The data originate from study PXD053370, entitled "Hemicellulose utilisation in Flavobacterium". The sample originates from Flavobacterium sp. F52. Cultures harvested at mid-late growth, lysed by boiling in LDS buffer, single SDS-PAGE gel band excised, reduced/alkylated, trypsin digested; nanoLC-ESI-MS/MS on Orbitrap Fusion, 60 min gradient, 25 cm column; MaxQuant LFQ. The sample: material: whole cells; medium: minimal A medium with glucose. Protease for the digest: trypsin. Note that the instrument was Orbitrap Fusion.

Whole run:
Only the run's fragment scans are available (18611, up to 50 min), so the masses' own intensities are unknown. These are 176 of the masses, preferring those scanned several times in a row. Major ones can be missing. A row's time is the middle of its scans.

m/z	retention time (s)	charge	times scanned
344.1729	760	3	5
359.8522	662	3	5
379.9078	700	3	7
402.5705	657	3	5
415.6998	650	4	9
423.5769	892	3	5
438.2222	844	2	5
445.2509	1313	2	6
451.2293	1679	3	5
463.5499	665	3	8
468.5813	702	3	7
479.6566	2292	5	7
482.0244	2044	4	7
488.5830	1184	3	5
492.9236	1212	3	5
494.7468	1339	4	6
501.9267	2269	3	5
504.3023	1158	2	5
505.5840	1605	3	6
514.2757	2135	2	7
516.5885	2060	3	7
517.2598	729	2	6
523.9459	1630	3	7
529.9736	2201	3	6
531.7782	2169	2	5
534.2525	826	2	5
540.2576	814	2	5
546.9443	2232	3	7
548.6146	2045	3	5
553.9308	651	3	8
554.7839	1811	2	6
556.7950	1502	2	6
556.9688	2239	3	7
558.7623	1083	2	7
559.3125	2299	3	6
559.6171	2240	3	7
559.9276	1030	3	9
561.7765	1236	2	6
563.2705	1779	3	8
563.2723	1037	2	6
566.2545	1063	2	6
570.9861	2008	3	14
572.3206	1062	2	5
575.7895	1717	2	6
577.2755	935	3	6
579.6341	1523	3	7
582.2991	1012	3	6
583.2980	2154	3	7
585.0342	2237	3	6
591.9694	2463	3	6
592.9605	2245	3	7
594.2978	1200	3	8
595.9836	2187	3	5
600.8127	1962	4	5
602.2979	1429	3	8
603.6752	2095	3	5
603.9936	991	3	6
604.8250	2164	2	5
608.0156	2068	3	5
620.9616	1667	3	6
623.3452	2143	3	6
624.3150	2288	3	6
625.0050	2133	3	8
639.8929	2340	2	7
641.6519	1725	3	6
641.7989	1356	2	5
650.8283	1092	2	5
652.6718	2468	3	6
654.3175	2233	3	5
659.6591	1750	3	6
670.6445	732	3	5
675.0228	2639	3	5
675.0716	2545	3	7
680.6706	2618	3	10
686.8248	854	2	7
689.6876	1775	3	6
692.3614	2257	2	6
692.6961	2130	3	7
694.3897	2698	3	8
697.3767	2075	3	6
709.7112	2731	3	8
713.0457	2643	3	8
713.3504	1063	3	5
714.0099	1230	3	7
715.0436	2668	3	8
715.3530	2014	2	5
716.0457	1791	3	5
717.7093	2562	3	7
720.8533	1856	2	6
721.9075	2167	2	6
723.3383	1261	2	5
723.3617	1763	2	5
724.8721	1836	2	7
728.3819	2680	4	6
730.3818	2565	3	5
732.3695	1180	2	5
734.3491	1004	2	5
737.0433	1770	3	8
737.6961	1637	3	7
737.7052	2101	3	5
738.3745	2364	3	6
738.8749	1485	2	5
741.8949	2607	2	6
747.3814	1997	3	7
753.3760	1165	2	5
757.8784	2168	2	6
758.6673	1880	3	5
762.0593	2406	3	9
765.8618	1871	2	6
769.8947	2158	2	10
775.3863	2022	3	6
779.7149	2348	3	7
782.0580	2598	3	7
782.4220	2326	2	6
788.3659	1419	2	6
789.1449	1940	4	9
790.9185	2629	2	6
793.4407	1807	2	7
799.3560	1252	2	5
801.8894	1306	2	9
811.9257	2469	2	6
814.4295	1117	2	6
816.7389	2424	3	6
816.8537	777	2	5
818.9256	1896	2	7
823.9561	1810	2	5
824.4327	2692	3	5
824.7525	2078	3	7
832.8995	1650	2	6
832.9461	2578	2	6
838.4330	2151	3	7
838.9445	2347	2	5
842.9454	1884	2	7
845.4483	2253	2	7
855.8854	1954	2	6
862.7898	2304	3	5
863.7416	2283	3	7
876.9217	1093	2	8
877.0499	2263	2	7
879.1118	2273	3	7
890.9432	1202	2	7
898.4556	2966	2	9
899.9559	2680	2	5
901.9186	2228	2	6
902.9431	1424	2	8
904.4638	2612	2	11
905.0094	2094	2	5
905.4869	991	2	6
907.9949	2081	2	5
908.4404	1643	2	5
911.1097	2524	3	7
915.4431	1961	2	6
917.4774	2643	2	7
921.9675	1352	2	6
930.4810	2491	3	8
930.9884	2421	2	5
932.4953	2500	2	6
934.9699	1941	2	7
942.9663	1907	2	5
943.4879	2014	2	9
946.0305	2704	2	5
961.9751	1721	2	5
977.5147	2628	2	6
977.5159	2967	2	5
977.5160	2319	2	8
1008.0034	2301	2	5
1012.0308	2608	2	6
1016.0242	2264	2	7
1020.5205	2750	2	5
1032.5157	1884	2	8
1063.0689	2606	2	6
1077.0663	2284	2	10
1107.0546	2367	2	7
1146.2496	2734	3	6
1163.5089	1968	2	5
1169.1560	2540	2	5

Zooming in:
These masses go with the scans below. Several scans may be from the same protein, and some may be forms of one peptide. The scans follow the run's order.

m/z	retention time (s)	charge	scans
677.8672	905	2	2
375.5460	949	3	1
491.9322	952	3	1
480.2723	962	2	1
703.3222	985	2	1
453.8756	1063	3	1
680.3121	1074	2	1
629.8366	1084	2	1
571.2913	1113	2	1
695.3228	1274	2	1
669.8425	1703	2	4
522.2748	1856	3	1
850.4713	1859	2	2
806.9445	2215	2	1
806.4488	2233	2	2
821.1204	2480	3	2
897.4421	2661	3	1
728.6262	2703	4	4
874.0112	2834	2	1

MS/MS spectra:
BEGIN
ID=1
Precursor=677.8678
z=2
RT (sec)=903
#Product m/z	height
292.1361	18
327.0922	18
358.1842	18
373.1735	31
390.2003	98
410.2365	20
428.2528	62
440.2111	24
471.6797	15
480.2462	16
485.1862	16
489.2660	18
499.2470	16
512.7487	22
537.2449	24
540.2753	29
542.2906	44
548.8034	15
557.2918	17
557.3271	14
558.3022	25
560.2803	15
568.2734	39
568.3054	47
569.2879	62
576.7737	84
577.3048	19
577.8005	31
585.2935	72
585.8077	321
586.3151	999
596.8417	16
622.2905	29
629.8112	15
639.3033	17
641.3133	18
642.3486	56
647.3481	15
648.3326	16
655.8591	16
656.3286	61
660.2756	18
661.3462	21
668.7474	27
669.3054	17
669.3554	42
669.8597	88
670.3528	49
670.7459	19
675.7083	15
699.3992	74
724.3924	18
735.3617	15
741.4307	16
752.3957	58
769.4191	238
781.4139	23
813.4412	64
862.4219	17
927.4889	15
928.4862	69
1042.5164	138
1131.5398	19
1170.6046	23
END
Fragment matches:
mz,ion
373.1735,y3-NH3
390.2003,y3
410.2365,b4-H2O
428.2528,b4
440.2111,int PVNE
489.2660,y4
512.7487,y9-H2O^2
542.2906,b5
568.3054,y5-H2O
569.2879,y5-NH3
577.3048,y10-NH3^2
585.8077,y10^2
586.3151,y5
639.3033,b6-NH3
642.3486,y11^2
656.3286,b6
669.3554,precursor-NH3^2
699.3992,y6
752.3957,b7-NH3
769.4191,b7
813.4412,y7
927.4889,y8
1042.5164,y9
1170.6046,y10
Possible identities:
* ALKDNNIPVNEK, confident, 99%
Protein: Periplasmic binding protein/LacI transcriptional regulator (NU08_3787, A0A444VU81, Flavobacterium anhuiense)

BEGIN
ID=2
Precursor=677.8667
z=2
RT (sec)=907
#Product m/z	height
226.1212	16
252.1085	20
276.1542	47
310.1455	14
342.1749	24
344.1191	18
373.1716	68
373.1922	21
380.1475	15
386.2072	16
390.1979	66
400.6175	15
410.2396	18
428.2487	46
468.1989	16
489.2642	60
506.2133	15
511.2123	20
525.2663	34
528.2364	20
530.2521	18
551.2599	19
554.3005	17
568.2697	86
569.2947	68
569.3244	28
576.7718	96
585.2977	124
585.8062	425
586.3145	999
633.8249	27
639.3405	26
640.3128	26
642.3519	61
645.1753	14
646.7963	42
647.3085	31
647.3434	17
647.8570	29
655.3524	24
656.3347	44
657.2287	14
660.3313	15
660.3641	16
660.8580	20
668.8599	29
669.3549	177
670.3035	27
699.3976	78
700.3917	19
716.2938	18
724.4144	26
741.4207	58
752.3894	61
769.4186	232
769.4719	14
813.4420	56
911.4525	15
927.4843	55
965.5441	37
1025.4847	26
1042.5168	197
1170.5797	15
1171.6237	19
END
Same precursor as scan 1 and at about the same time. Shared peaks include scan 1's y4, y5, y6, y7, y8, y9, y10^2 and y11^2.
Fragment matches:
mz,ion
276.1542,y2
342.1749,int NNI
344.1191,int DNN
373.1716,y3-NH3
390.1979,y3
410.2396,b4-H2O
428.2487,b4
489.2642,y4
525.2663,b5-NH3
569.2947,y5-NH3
585.8062,y10^2
586.3145,y5
642.3519,y11^2
656.3347,b6
668.8599,precursor-H2O^2
669.3549,precursor-NH3^2
699.3976,y6
741.4207,a7
752.3894,b7-NH3
769.4186,b7
813.4420,y7
927.4843,y8
965.5441,b9
1025.4847,y9-NH3
1042.5168,y9
Possible identities:
* ALKDNNIPVNEK, confident, 99%
Protein: Periplasmic binding protein/LacI transcriptional regulator (NU08_3787, A0A444VU81, Flavobacterium anhuiense)

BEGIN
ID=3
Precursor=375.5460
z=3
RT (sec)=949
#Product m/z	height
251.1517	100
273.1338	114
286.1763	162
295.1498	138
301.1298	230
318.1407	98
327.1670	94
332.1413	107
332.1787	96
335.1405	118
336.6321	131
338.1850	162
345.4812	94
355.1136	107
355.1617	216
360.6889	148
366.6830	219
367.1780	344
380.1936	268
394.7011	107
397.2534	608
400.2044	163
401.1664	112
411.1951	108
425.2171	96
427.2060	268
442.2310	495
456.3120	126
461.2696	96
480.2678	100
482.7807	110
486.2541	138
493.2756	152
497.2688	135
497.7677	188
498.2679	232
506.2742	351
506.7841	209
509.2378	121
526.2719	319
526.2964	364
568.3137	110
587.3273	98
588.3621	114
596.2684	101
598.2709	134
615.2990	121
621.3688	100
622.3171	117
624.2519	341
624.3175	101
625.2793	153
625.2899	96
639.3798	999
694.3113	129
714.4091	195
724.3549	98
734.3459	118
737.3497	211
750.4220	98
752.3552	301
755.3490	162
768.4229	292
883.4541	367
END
Fragment matches:
mz,ion
380.1936,int LEH
397.2534,y3
442.2310,y7^2
486.2541,b4
493.2756,int LEHL
497.2688,y8-H2O^2
497.7677,y8-NH3^2
498.2679,y8-NH3^2 M+1
506.2742,y8^2
526.2964,y4
621.3688,y5-H2O
639.3798,y5
768.4229,y6
883.4541,y7
Possible identities:
* LKDELEHLK, confident, 99%
Protein: Transcription elongation factor GreA (greA, A0A1G5AN50, Flavobacterium anhuiense)

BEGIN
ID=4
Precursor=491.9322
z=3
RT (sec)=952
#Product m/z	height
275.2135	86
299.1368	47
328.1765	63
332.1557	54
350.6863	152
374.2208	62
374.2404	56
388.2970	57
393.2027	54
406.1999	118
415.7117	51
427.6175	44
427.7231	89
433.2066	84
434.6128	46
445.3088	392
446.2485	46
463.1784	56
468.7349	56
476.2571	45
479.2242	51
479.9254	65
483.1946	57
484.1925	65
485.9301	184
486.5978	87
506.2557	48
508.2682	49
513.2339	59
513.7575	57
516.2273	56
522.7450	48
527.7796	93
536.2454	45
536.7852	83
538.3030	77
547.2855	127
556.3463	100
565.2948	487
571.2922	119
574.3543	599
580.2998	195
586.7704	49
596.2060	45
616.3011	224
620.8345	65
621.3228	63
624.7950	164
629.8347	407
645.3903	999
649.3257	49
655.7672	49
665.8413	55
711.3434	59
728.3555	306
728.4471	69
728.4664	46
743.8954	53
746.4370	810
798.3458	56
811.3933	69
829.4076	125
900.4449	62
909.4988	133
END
Fragment matches:
mz,ion
406.1999,b7-H2O^2
445.3088,y4
446.2485,y8-H2O^2
485.9301,precursor-H2O^3
513.2339,int VSYY
527.7796,y9-H2O^2
536.7852,y9^2
547.2855,b5-H2O
556.3463,y5-H2O
565.2948,b5
571.2922,y10-H2O^2
574.3543,y5
580.2998,y10^2
620.8345,y11-H2O^2
621.3228,y11-NH3^2
629.8347,y11^2
645.3903,y6
728.3555,b6
746.4370,y7
811.3933,b7-H2O
829.4076,b7
900.4449,b8
909.4988,y8
Possible identities:
* SKVSYYTAEGLKK, probable, 90%
Protein: Transcription elongation factor GreA (greA, A0A1G5AN50, Flavobacterium anhuiense)

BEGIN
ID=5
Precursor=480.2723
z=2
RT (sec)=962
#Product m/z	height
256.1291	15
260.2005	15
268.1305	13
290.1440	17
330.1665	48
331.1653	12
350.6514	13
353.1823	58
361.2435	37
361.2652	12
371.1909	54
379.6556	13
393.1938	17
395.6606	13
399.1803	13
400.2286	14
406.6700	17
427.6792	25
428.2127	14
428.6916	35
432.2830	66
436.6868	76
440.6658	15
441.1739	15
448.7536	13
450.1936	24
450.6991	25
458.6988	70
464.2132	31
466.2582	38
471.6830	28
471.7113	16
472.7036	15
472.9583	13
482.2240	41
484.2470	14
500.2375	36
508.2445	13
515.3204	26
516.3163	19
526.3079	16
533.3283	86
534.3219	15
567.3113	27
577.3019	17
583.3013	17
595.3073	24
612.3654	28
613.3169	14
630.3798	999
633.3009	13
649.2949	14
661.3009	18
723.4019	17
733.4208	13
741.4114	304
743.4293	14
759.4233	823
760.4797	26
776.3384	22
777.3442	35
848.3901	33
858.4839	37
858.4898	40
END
Fragment matches:
mz,ion
260.2005,y2
330.1665,b3
361.2435,y3
371.1909,int PTAT
432.2830,y4
515.3204,y5-H2O
533.3283,y5
612.3654,y6-H2O
630.3798,y6
741.4114,y7-H2O
759.4233,y7
858.4898,y8
Possible identities:
* TVEPTATIK, confident, 99%

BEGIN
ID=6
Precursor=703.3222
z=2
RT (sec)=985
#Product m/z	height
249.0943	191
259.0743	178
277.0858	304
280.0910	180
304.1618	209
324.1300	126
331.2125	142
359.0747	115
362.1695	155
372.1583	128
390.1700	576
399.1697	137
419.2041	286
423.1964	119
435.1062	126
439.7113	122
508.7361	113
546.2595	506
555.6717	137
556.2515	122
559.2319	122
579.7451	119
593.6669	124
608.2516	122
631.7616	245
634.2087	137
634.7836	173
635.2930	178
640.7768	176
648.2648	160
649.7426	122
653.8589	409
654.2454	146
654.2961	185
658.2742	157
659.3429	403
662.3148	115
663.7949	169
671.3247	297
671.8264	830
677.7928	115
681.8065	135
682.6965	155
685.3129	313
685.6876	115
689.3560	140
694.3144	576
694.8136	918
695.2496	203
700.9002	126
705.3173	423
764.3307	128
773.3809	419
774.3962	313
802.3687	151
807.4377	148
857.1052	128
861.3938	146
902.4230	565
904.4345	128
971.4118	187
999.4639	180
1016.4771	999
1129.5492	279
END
Fragment matches:
mz,ion
249.0943,a2
259.0743,b2-H2O
277.0858,b2
304.1618,y2
362.1695,a3
372.1583,b3-H2O
390.1700,b3
508.7361,y8^2
546.2595,y4
659.3429,y5
694.3144,precursor-H2O^2
694.8136,precursor-NH3^2
773.3809,y6
902.4230,y7
971.4118,b8-NH3
999.4639,y8-NH3
1016.4771,y8
1129.5492,y9
Possible identities:
* M[Oxidation]EINENLQNER, confident, 99%
Protein: Tetratricopeptide repeat protein (BB050_00523, A0AAC9CXU5, Flavobacterium anhuiense)

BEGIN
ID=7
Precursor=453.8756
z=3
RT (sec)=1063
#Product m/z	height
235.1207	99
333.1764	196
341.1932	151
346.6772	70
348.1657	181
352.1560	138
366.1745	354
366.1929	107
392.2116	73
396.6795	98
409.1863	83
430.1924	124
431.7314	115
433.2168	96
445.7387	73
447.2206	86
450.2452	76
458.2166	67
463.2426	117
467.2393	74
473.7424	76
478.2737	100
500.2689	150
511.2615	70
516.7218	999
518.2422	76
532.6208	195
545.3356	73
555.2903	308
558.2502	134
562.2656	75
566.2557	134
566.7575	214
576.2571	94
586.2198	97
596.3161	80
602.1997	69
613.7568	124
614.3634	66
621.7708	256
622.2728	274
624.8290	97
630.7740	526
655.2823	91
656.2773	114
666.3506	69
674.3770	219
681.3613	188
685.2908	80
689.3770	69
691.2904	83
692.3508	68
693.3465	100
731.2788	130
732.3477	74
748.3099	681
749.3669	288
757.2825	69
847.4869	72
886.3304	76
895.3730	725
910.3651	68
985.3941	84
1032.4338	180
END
Fragment matches:
mz,ion
333.1764,y3
348.1657,int EVH-H2O
366.1745,int EVH
430.1924,y4-NH3
447.2206,y4
516.7218,y9^2
558.2502,y5-H2O
566.2557,y10^2
576.2571,y5
621.7708,y11-H2O^2
622.2728,y11-NH3^2
630.7740,y11^2
691.2904,y6
731.2788,y7-NH3
748.3099,y7
895.3730,y8
1032.4338,y9
Possible identities:
* VEVHFGDENGEK, confident, 99%
Protein: Sigma 54 modulation protein / S30EA ribosomal protein (BB050_01284, A0AAC9CYR7, Flavobacterium anhuiense)
Probably mixed in: SKPHLNIGTIGHVDHGK (4+, m/z 453.25): y3 341.1932, b4 450.2452, y5 555.2903, y6 692.3508, y7 749.3669

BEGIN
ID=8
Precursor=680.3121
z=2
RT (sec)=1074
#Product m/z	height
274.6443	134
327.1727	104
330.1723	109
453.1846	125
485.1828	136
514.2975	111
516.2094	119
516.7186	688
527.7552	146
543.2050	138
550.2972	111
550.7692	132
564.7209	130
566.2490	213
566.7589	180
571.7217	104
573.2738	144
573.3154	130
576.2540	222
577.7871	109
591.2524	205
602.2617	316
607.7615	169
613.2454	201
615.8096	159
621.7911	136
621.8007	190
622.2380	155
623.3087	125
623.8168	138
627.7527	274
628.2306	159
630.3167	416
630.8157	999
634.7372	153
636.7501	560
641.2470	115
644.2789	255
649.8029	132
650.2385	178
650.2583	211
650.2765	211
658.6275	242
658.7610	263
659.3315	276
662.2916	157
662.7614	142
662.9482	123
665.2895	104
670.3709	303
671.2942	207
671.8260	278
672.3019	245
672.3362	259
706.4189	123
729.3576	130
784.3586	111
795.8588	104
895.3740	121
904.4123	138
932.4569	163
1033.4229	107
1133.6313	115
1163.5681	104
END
Same neutral mass as scan 7, at another charge and at about the same time. Recurring here: scan 7's y5, y8, y9^2 and y10^2.
Fragment matches:
mz,ion
516.7186,y9^2
566.2490,y10^2
576.2540,y5
671.2942,precursor-H2O^2
784.3586,b7
895.3740,y8
Possible identities:
* VEVHFGDENGEK, probable, 90%
Protein: Sigma 54 modulation protein / S30EA ribosomal protein (BB050_01284, A0AAC9CYR7, Flavobacterium anhuiense)

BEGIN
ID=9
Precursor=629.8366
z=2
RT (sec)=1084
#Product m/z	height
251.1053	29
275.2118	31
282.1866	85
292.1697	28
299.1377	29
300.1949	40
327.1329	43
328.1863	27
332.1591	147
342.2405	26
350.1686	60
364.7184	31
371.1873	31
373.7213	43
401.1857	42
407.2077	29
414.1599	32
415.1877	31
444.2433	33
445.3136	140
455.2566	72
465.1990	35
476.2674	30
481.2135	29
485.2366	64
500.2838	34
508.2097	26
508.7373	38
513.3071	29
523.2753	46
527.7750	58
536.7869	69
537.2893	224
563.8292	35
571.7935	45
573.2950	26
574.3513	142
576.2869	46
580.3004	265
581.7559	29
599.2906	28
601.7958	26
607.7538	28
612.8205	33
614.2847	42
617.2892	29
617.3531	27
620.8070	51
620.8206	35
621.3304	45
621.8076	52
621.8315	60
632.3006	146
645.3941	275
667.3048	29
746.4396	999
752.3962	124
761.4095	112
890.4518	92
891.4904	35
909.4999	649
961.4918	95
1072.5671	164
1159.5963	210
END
Against scan 4, the neutral mass is about 215.12 Da lighter. Shared peaks include that scan's y4, y5, y6, y7, y8, y9^2 and y10^2. Moved by the same mass: scan 4's b7 to 614.2847 (b5 here).
Fragment matches:
mz,ion
275.2118,y2
299.1377,int YY-CO
327.1329,int YY
332.1591,b3-H2O
350.1686,b3
364.7184,y7-H2O^2
373.7213,y7^2
445.3136,y4
455.2566,y8^2
465.1990,int YTAE
527.7750,y9-H2O^2
536.7869,y9^2
571.7935,y10-NH3^2
574.3513,y5
580.3004,y10^2
614.2847,b5
620.8206,precursor-H2O^2
621.3304,precursor-NH3^2
621.8315,precursor-NH3^2 M+1
645.3941,y6
667.3048,b6-H2O
746.4396,y7
891.4904,y8-H2O
909.4999,y8
1072.5671,y9
1159.5963,y10
Possible identities:
* VSYYTAEGLKK, confident, 99%
Protein: Transcription elongation factor GreA (greA, A0A1G5AN50, Flavobacterium anhuiense)

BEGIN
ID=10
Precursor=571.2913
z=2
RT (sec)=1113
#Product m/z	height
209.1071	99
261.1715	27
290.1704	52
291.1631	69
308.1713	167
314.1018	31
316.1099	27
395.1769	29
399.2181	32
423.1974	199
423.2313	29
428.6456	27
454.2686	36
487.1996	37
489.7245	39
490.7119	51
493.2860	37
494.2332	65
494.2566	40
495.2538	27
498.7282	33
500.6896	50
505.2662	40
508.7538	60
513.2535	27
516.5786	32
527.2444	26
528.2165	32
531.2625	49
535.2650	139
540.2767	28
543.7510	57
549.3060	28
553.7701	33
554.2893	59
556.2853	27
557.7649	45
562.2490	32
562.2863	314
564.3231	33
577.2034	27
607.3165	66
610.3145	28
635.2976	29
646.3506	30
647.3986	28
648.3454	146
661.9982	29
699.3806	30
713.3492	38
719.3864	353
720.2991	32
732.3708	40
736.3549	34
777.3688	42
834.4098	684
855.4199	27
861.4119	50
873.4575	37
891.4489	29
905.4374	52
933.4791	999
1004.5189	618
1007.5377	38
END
Fragment matches:
mz,ion
308.1713,b3
423.1974,b4
494.2332,b5
535.2650,y5
562.2863,precursor-H2O^2
607.3165,b6
648.3454,y6
719.3864,y7
834.4098,y8
933.4791,y9
1004.5189,y10
Possible identities:
* HAVDAITAGMR, confident, 99%
Protein: Short chain dehydrogenase (SAMN02927916_1157, A0ABY0LDI4, Flavobacterium anhuiense)

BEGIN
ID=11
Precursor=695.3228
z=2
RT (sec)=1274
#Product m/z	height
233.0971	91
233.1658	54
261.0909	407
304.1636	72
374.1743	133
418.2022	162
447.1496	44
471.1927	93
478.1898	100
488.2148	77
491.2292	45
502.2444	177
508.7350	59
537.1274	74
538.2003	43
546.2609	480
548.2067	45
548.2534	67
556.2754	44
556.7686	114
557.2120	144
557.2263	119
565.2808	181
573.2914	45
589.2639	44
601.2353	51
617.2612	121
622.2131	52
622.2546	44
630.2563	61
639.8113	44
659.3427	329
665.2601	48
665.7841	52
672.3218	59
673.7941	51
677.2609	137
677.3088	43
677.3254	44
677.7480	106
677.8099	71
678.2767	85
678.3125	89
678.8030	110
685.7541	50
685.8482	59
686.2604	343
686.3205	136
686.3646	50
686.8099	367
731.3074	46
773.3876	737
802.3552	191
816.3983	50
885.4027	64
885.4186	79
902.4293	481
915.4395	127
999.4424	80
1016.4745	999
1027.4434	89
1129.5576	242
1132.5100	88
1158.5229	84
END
Against scan 6, this peptide measures about 16.00 Da lighter. Recurring here: that scan's y2, y4, y5, y6, y7, y8, y8^2 and y9. Shifted by that mass: scan 6's b2 to 261.0909, b3 to 374.1743.
Fragment matches:
mz,ion
233.0971,a2
261.0909,b2
304.1636,y2
374.1743,b3
418.2022,y3
471.1927,b4-NH3
488.2148,b4
508.7350,y8^2
546.2609,y4
556.2754,y9-H2O^2
556.7686,y9-NH3^2
565.2808,y9^2
589.2639,a5
617.2612,b5
659.3427,y5
686.3205,precursor-H2O^2
686.8099,precursor-NH3^2
731.3074,b6
773.3876,y6
885.4027,y7-NH3
902.4293,y7
999.4424,y8-NH3
1016.4745,y8
1129.5576,y9
Possible identities:
* MEINENLQNER, confident, 99%
Protein: Tetratricopeptide repeat protein (BB050_00523, A0AAC9CXU5, Flavobacterium anhuiense)

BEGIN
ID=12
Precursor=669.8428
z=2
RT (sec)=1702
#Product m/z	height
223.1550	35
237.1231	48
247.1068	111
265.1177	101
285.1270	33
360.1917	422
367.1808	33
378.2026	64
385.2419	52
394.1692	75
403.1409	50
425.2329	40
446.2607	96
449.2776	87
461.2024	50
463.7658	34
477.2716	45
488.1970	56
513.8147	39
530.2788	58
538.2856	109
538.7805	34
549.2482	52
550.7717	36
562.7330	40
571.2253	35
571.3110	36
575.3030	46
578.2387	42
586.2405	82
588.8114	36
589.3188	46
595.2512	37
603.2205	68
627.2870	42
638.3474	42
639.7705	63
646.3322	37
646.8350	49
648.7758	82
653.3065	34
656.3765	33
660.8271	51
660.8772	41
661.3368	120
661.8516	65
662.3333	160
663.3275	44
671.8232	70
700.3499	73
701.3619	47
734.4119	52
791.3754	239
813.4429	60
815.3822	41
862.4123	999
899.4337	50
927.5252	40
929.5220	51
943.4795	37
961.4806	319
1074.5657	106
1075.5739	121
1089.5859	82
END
Fragment matches:
mz,ion
237.1231,a2
247.1068,b2-H2O
265.1177,b2
360.1917,b3-H2O
378.2026,b3
385.2419,int TLVA
446.2607,y4
449.2776,a4
477.2716,b4
575.3030,y5
662.3333,y6
791.3754,y7
862.4123,y8
943.4795,y9-H2O
961.4806,y9
1074.5657,y10
1075.5739,y10 M+1
Possible identities:
* YTLVAESEADLK, confident, 99%
Protein: Transcription elongation factor GreA (greA, A0A1G5AN50, Flavobacterium anhuiense)

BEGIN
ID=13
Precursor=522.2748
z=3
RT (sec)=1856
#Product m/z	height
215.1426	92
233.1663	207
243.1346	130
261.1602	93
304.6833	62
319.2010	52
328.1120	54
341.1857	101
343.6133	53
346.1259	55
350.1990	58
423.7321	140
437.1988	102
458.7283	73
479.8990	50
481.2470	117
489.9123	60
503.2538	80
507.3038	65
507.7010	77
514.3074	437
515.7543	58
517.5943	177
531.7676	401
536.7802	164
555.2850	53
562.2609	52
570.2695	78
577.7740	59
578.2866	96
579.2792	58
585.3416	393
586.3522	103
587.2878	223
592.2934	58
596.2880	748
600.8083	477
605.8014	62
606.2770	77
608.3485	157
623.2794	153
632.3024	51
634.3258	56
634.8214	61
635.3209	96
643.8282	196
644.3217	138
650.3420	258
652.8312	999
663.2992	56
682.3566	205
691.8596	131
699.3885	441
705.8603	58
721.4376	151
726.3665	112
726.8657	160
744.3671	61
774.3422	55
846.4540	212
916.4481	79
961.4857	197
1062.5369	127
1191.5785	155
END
Fragment matches:
mz,ion
233.1663,a2
243.1346,int IE
261.1602,b2
328.1120,int ETD-H2O
346.1259,int ETD
350.1990,y6^2
423.7321,y7^2
481.2470,y8^2
514.3074,y4
531.7676,y9^2
585.3416,y5
587.2878,y10-H2O^2
596.2880,y10^2
643.8282,y11-H2O^2
644.3217,y11-NH3^2
652.8312,y11^2
682.3566,y6-NH3
699.3885,y6
726.3665,y12^2
726.8657,y12^2 M+1
846.4540,y7
961.4857,y8
1062.5369,y9
1191.5785,y10
Possible identities:
* LFIETDFNAPNKR, confident, 99%
Protein: prolyl oligopeptidase (NU08_0900, A0A444W2Z1, Flavobacterium anhuiense)

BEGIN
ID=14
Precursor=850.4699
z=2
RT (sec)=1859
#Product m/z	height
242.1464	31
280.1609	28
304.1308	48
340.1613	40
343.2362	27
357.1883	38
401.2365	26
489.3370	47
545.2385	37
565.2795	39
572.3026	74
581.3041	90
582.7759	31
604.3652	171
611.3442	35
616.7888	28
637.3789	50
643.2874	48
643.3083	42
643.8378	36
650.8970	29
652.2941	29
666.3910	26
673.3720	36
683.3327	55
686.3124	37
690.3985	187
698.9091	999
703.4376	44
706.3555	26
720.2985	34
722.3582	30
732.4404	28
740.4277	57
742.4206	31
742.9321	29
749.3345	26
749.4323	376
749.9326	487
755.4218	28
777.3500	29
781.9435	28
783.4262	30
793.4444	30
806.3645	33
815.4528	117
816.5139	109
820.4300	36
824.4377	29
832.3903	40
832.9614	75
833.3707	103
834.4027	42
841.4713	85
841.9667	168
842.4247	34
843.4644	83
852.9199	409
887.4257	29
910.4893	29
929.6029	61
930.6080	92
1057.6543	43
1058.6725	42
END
Fragment matches:
mz,ion
304.1308,b3
340.1613,int PNQ
489.3370,y4
581.3041,int PNQQL
604.3652,y5
643.2874,b6
690.3985,y12-NH3^2
698.9091,y12^2
703.4376,y6
740.4277,y13-H2O^2
749.4323,y13^2
749.9326,y13^2 M+1
816.5139,y7
841.4713,precursor-H2O^2
841.9667,precursor-NH3^2
929.6029,y8
1057.6543,y9
Possible identities:
* AMTPNQQLLVDTIKK, confident, 99%

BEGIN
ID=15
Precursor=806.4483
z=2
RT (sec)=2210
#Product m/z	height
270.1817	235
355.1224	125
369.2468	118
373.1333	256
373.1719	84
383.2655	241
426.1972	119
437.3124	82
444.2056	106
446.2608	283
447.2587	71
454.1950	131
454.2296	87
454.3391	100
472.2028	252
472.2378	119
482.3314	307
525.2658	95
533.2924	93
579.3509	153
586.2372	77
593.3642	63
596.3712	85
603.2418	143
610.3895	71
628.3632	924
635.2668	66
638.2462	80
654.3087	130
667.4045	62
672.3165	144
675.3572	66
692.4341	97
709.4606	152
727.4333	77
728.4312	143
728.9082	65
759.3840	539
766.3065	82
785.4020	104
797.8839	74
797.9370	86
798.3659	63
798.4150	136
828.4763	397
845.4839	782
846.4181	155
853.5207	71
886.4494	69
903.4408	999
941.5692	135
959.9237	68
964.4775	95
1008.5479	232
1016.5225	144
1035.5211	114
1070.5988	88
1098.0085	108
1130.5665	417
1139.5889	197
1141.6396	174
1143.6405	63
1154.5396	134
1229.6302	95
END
Fragment matches:
mz,ion
373.1719,b4
454.2296,b5-H2O
472.2378,b5
525.2658,b6-H2O
654.3087,b7-H2O
672.3165,b7
785.4020,b8
797.9370,precursor-NH3^2
886.4494,b9
Possible identities:
* SVGEVAEITVPNGVLK, probable, 90%
Protein: Transcription elongation factor GreA (greA, A0A1G5AN50, Flavobacterium anhuiense)

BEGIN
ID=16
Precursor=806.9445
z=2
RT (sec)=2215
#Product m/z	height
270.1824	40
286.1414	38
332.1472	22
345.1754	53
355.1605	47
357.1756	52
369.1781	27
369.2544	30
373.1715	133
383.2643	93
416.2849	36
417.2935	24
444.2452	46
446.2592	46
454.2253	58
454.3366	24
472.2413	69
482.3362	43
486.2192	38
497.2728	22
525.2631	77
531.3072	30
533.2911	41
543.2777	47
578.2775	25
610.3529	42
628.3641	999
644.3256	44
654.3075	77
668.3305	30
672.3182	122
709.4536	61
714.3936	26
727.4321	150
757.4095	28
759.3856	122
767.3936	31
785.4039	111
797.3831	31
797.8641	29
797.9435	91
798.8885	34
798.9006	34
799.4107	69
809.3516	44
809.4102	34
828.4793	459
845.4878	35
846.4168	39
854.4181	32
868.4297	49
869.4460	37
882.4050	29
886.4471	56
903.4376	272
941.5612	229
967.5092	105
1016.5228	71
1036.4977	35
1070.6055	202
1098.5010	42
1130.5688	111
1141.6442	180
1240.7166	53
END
Against scan 15, the neutral mass is about 0.99 Da heavier. Recurring here: that scan's b4, b5, b7, b8 and b9.
Fragment matches:
mz,ion
270.1824,int GVL
286.1414,int VGE
345.1754,a4
355.1605,b4-H2O
357.1756,int GEVA
369.1781,int VPN[Deamidated]G
373.1715,b4
416.2849,y4
444.2452,a5
454.2253,b5-H2O
472.2413,b5
525.2631,b6-H2O
531.3072,y5
543.2777,b6
628.3641,y6
644.3256,a7
654.3075,b7-H2O
672.3182,b7
727.4321,y7
757.4095,a8
767.3936,b8-H2O
785.4039,b8
797.9435,precursor-H2O^2
828.4793,y8
868.4297,b9-H2O
886.4471,b9
941.5612,y9
967.5092,b10-H2O
1070.6055,y10
1141.6442,y11
1240.7166,y12
Possible identities:
* SVGEVAEITVPN[Deamidated]GVLK, confident, 98%
Protein: Transcription elongation factor GreA (greA, A0A1G5AN50, Flavobacterium anhuiense)

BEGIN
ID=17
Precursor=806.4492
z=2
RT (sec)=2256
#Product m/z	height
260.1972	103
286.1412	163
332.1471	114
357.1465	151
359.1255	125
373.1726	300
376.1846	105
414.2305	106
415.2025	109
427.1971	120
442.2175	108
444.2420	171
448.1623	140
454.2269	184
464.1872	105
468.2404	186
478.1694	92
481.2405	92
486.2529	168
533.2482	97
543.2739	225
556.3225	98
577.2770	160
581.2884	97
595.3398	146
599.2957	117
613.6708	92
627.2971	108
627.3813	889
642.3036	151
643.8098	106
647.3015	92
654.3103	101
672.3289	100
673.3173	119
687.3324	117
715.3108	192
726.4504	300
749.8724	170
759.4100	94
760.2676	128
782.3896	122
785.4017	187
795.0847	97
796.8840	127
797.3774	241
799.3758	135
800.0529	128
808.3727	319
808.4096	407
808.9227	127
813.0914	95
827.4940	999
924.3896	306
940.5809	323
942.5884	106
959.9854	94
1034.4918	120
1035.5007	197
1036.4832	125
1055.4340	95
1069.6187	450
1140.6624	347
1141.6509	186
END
The same precursor as scan 15. Shared peaks include scan 15's b4, b7 and b8.
Fragment matches:
mz,ion
260.1972,y2
286.1412,int VGE
373.1726,b4
454.2269,b5-H2O
543.2739,b6
627.3813,y6
654.3103,b7-H2O
672.3289,b7
726.4504,y7
785.4017,b8
827.4940,y8
940.5809,y9
1069.6187,y10
1140.6624,y11
Possible identities:
* SVGEVAEITVPNGVLK, confident, 99%
Protein: Transcription elongation factor GreA (greA, A0A1G5AN50, Flavobacterium anhuiense)

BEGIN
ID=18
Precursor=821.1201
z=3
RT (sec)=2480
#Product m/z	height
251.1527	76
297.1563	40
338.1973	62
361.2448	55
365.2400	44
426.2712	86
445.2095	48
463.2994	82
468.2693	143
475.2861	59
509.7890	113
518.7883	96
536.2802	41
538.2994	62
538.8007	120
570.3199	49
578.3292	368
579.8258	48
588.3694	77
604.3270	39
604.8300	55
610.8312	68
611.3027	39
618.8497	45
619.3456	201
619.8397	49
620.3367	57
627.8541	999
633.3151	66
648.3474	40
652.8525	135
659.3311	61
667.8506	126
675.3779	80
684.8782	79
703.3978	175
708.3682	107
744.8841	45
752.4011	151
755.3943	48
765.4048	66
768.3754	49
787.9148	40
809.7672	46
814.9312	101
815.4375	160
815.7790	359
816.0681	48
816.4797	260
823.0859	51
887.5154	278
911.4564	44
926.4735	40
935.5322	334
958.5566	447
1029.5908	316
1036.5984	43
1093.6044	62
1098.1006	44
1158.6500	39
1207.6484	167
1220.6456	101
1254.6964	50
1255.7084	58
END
Fragment matches:
mz,ion
251.1527,b2
297.1563,int PQA
338.1973,b6^2
361.2448,y3
463.2994,b4
468.2693,b8^2
475.2861,y4
509.7890,b9-H2O^2
518.7883,b9^2
538.2994,b10-H2O^2
570.3199,y11-H2O^2
578.3292,b5
588.3694,y5
604.3270,b11^2
604.8300,b11^2 M+1
618.8497,y12-H2O^2
619.3456,y12-NH3^2
627.8541,y12^2
652.8525,b12^2
675.3779,b6
684.8782,y13^2
703.3978,y6
708.3682,b13-NH3^2
752.4011,b14^2
755.3943,y15-NH3^2
787.9148,b15^2
814.9312,b16-NH3^2
815.4375,precursor-NH3^3
815.7790,precursor-NH3^3 M+1
816.4797,y7
887.5154,y8
935.5322,b8
958.5566,y9
1029.5908,y10
1093.6044,b10
1207.6484,b11
1254.6964,y12
1255.7084,y12 M+1
Possible identities:
* HIIVDPFITGNPQAAAIDINTLK, confident, 99%

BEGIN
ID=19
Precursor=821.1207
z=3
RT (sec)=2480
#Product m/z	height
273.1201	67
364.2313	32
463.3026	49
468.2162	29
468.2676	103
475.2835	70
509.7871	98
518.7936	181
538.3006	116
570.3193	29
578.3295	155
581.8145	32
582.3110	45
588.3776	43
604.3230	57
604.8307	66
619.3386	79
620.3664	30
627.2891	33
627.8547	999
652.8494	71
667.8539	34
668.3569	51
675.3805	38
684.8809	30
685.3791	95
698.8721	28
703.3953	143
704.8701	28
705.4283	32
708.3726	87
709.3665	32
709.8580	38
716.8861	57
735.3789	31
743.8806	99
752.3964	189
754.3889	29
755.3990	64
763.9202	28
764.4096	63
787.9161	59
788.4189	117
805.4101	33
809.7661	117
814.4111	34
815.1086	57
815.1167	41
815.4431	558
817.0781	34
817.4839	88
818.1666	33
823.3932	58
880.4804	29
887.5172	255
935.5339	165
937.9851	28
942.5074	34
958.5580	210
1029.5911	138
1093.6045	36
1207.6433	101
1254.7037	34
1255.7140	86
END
Same precursor as scan 18 and at about the same time. Shared peaks include that scan's y5, y6, y8, y9, y10, y12, y12^2 and y13^2.
Fragment matches:
mz,ion
273.1201,int TGN
364.2313,b3
463.3026,b4
468.2676,b8^2
475.2835,y4
509.7871,b9-H2O^2
518.7936,b9^2
538.3006,b10-H2O^2
570.3193,y11-H2O^2
578.3295,b5
588.3776,y5
604.3230,b11^2
619.3386,y12-NH3^2
627.8547,y12^2
652.8494,b12^2
675.3805,b6
684.8809,y13^2
685.3791,y6-H2O
703.3953,y6
704.8701,y14-NH3^2
708.3726,b13-NH3^2
716.8861,b13^2
743.8806,b14-NH3^2
752.3964,b14^2
755.3990,y15-NH3^2
763.9202,y15^2
787.9161,b15^2
815.1167,precursor-H2O^3
815.4431,precursor-NH3^3
887.5172,y8
935.5339,b8
942.5074,y18^2
958.5580,y9
1029.5911,y10
1093.6045,b10
1207.6433,b11
1254.7037,y12
Possible identities:
* HIIVDPFITGNPQAAAIDINTLK, confident, 99%

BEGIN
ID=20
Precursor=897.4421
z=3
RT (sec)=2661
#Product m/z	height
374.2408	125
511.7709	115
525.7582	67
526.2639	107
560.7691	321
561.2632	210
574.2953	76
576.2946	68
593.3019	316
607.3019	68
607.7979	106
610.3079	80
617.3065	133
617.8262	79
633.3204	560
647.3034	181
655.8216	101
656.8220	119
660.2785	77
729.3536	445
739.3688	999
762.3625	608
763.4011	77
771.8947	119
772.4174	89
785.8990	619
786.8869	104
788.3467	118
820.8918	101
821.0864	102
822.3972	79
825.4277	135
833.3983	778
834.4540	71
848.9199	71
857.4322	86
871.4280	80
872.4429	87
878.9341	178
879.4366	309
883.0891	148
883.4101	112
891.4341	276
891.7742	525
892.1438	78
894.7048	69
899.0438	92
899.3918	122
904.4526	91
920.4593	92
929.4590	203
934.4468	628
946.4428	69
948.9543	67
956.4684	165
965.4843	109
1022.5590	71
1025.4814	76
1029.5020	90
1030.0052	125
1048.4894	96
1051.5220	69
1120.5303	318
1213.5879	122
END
Fragment matches:
mz,ion
374.2408,y3
525.7582,b9^2
560.7691,y10^2
576.2946,y5
607.3019,b10^2
617.3065,y11^2
633.3204,y6
647.3034,b11-NH3^2
655.8216,b11^2
729.3536,b12^2
739.3688,y13^2
762.3625,y7
785.8990,b13^2
820.8918,y14^2
833.3983,y8
878.9341,b14^2
879.4366,b14^2 M+1
891.4341,precursor-H2O^3
891.7742,precursor-NH3^3
920.4593,b15-H2O^2
929.4590,b15^2
934.4468,y9
956.4684,b16-NH3^2
1029.5020,b17^2
1030.0052,b17^2 M+1
1120.5303,y10
1213.5879,b10
Possible identities:
* LKGDEVFNFYPFLWTAEGSDINK, confident, 99%

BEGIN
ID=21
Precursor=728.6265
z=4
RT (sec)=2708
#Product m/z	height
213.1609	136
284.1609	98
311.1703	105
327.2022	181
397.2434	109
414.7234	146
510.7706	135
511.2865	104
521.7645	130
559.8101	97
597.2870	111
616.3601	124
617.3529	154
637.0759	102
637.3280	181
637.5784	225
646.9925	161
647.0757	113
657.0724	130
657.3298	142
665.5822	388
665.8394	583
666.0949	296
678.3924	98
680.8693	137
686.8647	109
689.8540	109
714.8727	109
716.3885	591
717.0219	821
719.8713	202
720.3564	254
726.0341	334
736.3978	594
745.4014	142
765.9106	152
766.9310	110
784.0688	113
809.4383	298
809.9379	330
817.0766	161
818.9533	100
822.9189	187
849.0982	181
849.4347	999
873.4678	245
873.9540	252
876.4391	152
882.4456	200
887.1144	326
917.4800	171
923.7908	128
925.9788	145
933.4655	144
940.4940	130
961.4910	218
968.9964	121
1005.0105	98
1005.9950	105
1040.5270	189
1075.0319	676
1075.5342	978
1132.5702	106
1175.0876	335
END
Fragment matches: -
Possible identities: no peptide assigned

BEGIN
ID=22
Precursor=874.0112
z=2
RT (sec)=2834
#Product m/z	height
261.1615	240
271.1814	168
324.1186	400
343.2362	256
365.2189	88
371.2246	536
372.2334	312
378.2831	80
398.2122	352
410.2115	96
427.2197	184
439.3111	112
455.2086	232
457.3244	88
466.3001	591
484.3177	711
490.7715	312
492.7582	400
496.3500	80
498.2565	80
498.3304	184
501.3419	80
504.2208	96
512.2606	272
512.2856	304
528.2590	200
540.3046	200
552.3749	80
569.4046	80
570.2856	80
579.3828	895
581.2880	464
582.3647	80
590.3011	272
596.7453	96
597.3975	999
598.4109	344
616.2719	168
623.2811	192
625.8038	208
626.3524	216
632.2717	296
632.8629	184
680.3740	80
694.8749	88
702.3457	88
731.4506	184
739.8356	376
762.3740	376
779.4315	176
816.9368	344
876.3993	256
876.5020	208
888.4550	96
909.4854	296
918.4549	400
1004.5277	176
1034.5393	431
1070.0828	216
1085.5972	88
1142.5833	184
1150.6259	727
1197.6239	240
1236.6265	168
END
Fragment matches:
mz,ion
343.2362,a4
365.2189,y3
371.2246,b4
466.3001,b5-H2O
484.3177,b5
512.2856,y4
569.4046,a6
579.3828,b6-H2O
597.3975,b6
1150.6259,y10
Possible identities:
* TIGVIIPNILNSFFAK, probable, 90%
Protein: Periplasmic binding protein/LacI transcriptional regulator (NU08_3787, A0A444VU81, Flavobacterium anhuiense)

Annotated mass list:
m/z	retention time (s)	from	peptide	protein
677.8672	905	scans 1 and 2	ALKDNNIPVNEK	Periplasmic binding protein/LacI transcriptional regulator (A0A444VU81)
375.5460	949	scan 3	LKDELEHLK	greA
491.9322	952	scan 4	SKVSYYTAEGLKK	greA
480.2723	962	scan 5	TVEPTATIK	-
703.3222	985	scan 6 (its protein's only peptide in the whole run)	M[Oxidation]EINENLQNER	Tetratricopeptide repeat protein (A0AAC9CXU5) (rests on one peptide)
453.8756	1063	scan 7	VEVHFGDENGEK	Sigma 54 modulation protein / S30EA ribosomal protein (A0AAC9CYR7)
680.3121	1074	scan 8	VEVHFGDENGEK	Sigma 54 modulation protein / S30EA ribosomal protein (A0AAC9CYR7)
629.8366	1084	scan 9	VSYYTAEGLKK	greA
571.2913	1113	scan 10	HAVDAITAGMR	Short chain dehydrogenase (A0ABY0LDI4)
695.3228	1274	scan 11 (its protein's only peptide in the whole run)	MEINENLQNER	Tetratricopeptide repeat protein (A0AAC9CXU5) (rests on one peptide)
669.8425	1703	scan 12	YTLVAESEADLK	greA
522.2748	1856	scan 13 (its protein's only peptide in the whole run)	LFIETDFNAPNKR	prolyl oligopeptidase (A0A444W2Z1) (rests on one peptide)
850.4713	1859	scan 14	AMTPNQQLLVDTIKK	-
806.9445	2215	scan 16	SVGEVAEITVPN[Deamidated]GVLK	greA
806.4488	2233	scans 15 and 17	SVGEVAEITVPNGVLK	greA
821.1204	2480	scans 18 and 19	HIIVDPFITGNPQAAAIDINTLK	-
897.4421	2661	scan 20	LKGDEVFNFYPFLWTAEGSDINK	-
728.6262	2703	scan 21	unassigned	-
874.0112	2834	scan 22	TIGVIIPNILNSFFAK	Periplasmic binding protein/LacI transcriptional regulator (A0A444VU81)

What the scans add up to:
- Scans 1, 2 and 22: 2 peptides of Periplasmic binding protein/LacI transcriptional regulator (NU08_3787, A0A444VU81, Flavobacterium anhuiense). These scans cover residues 64-79 and 209-220 of its 341 residues.
- Scans 3, 4, 9, 12, 15, 16 and 17: 5 peptides of Transcription elongation factor GreA (greA, A0A1G5AN50, Flavobacterium anhuiense). These scans cover residues 2-23, 105-116 and 134-149 of its 158 residues.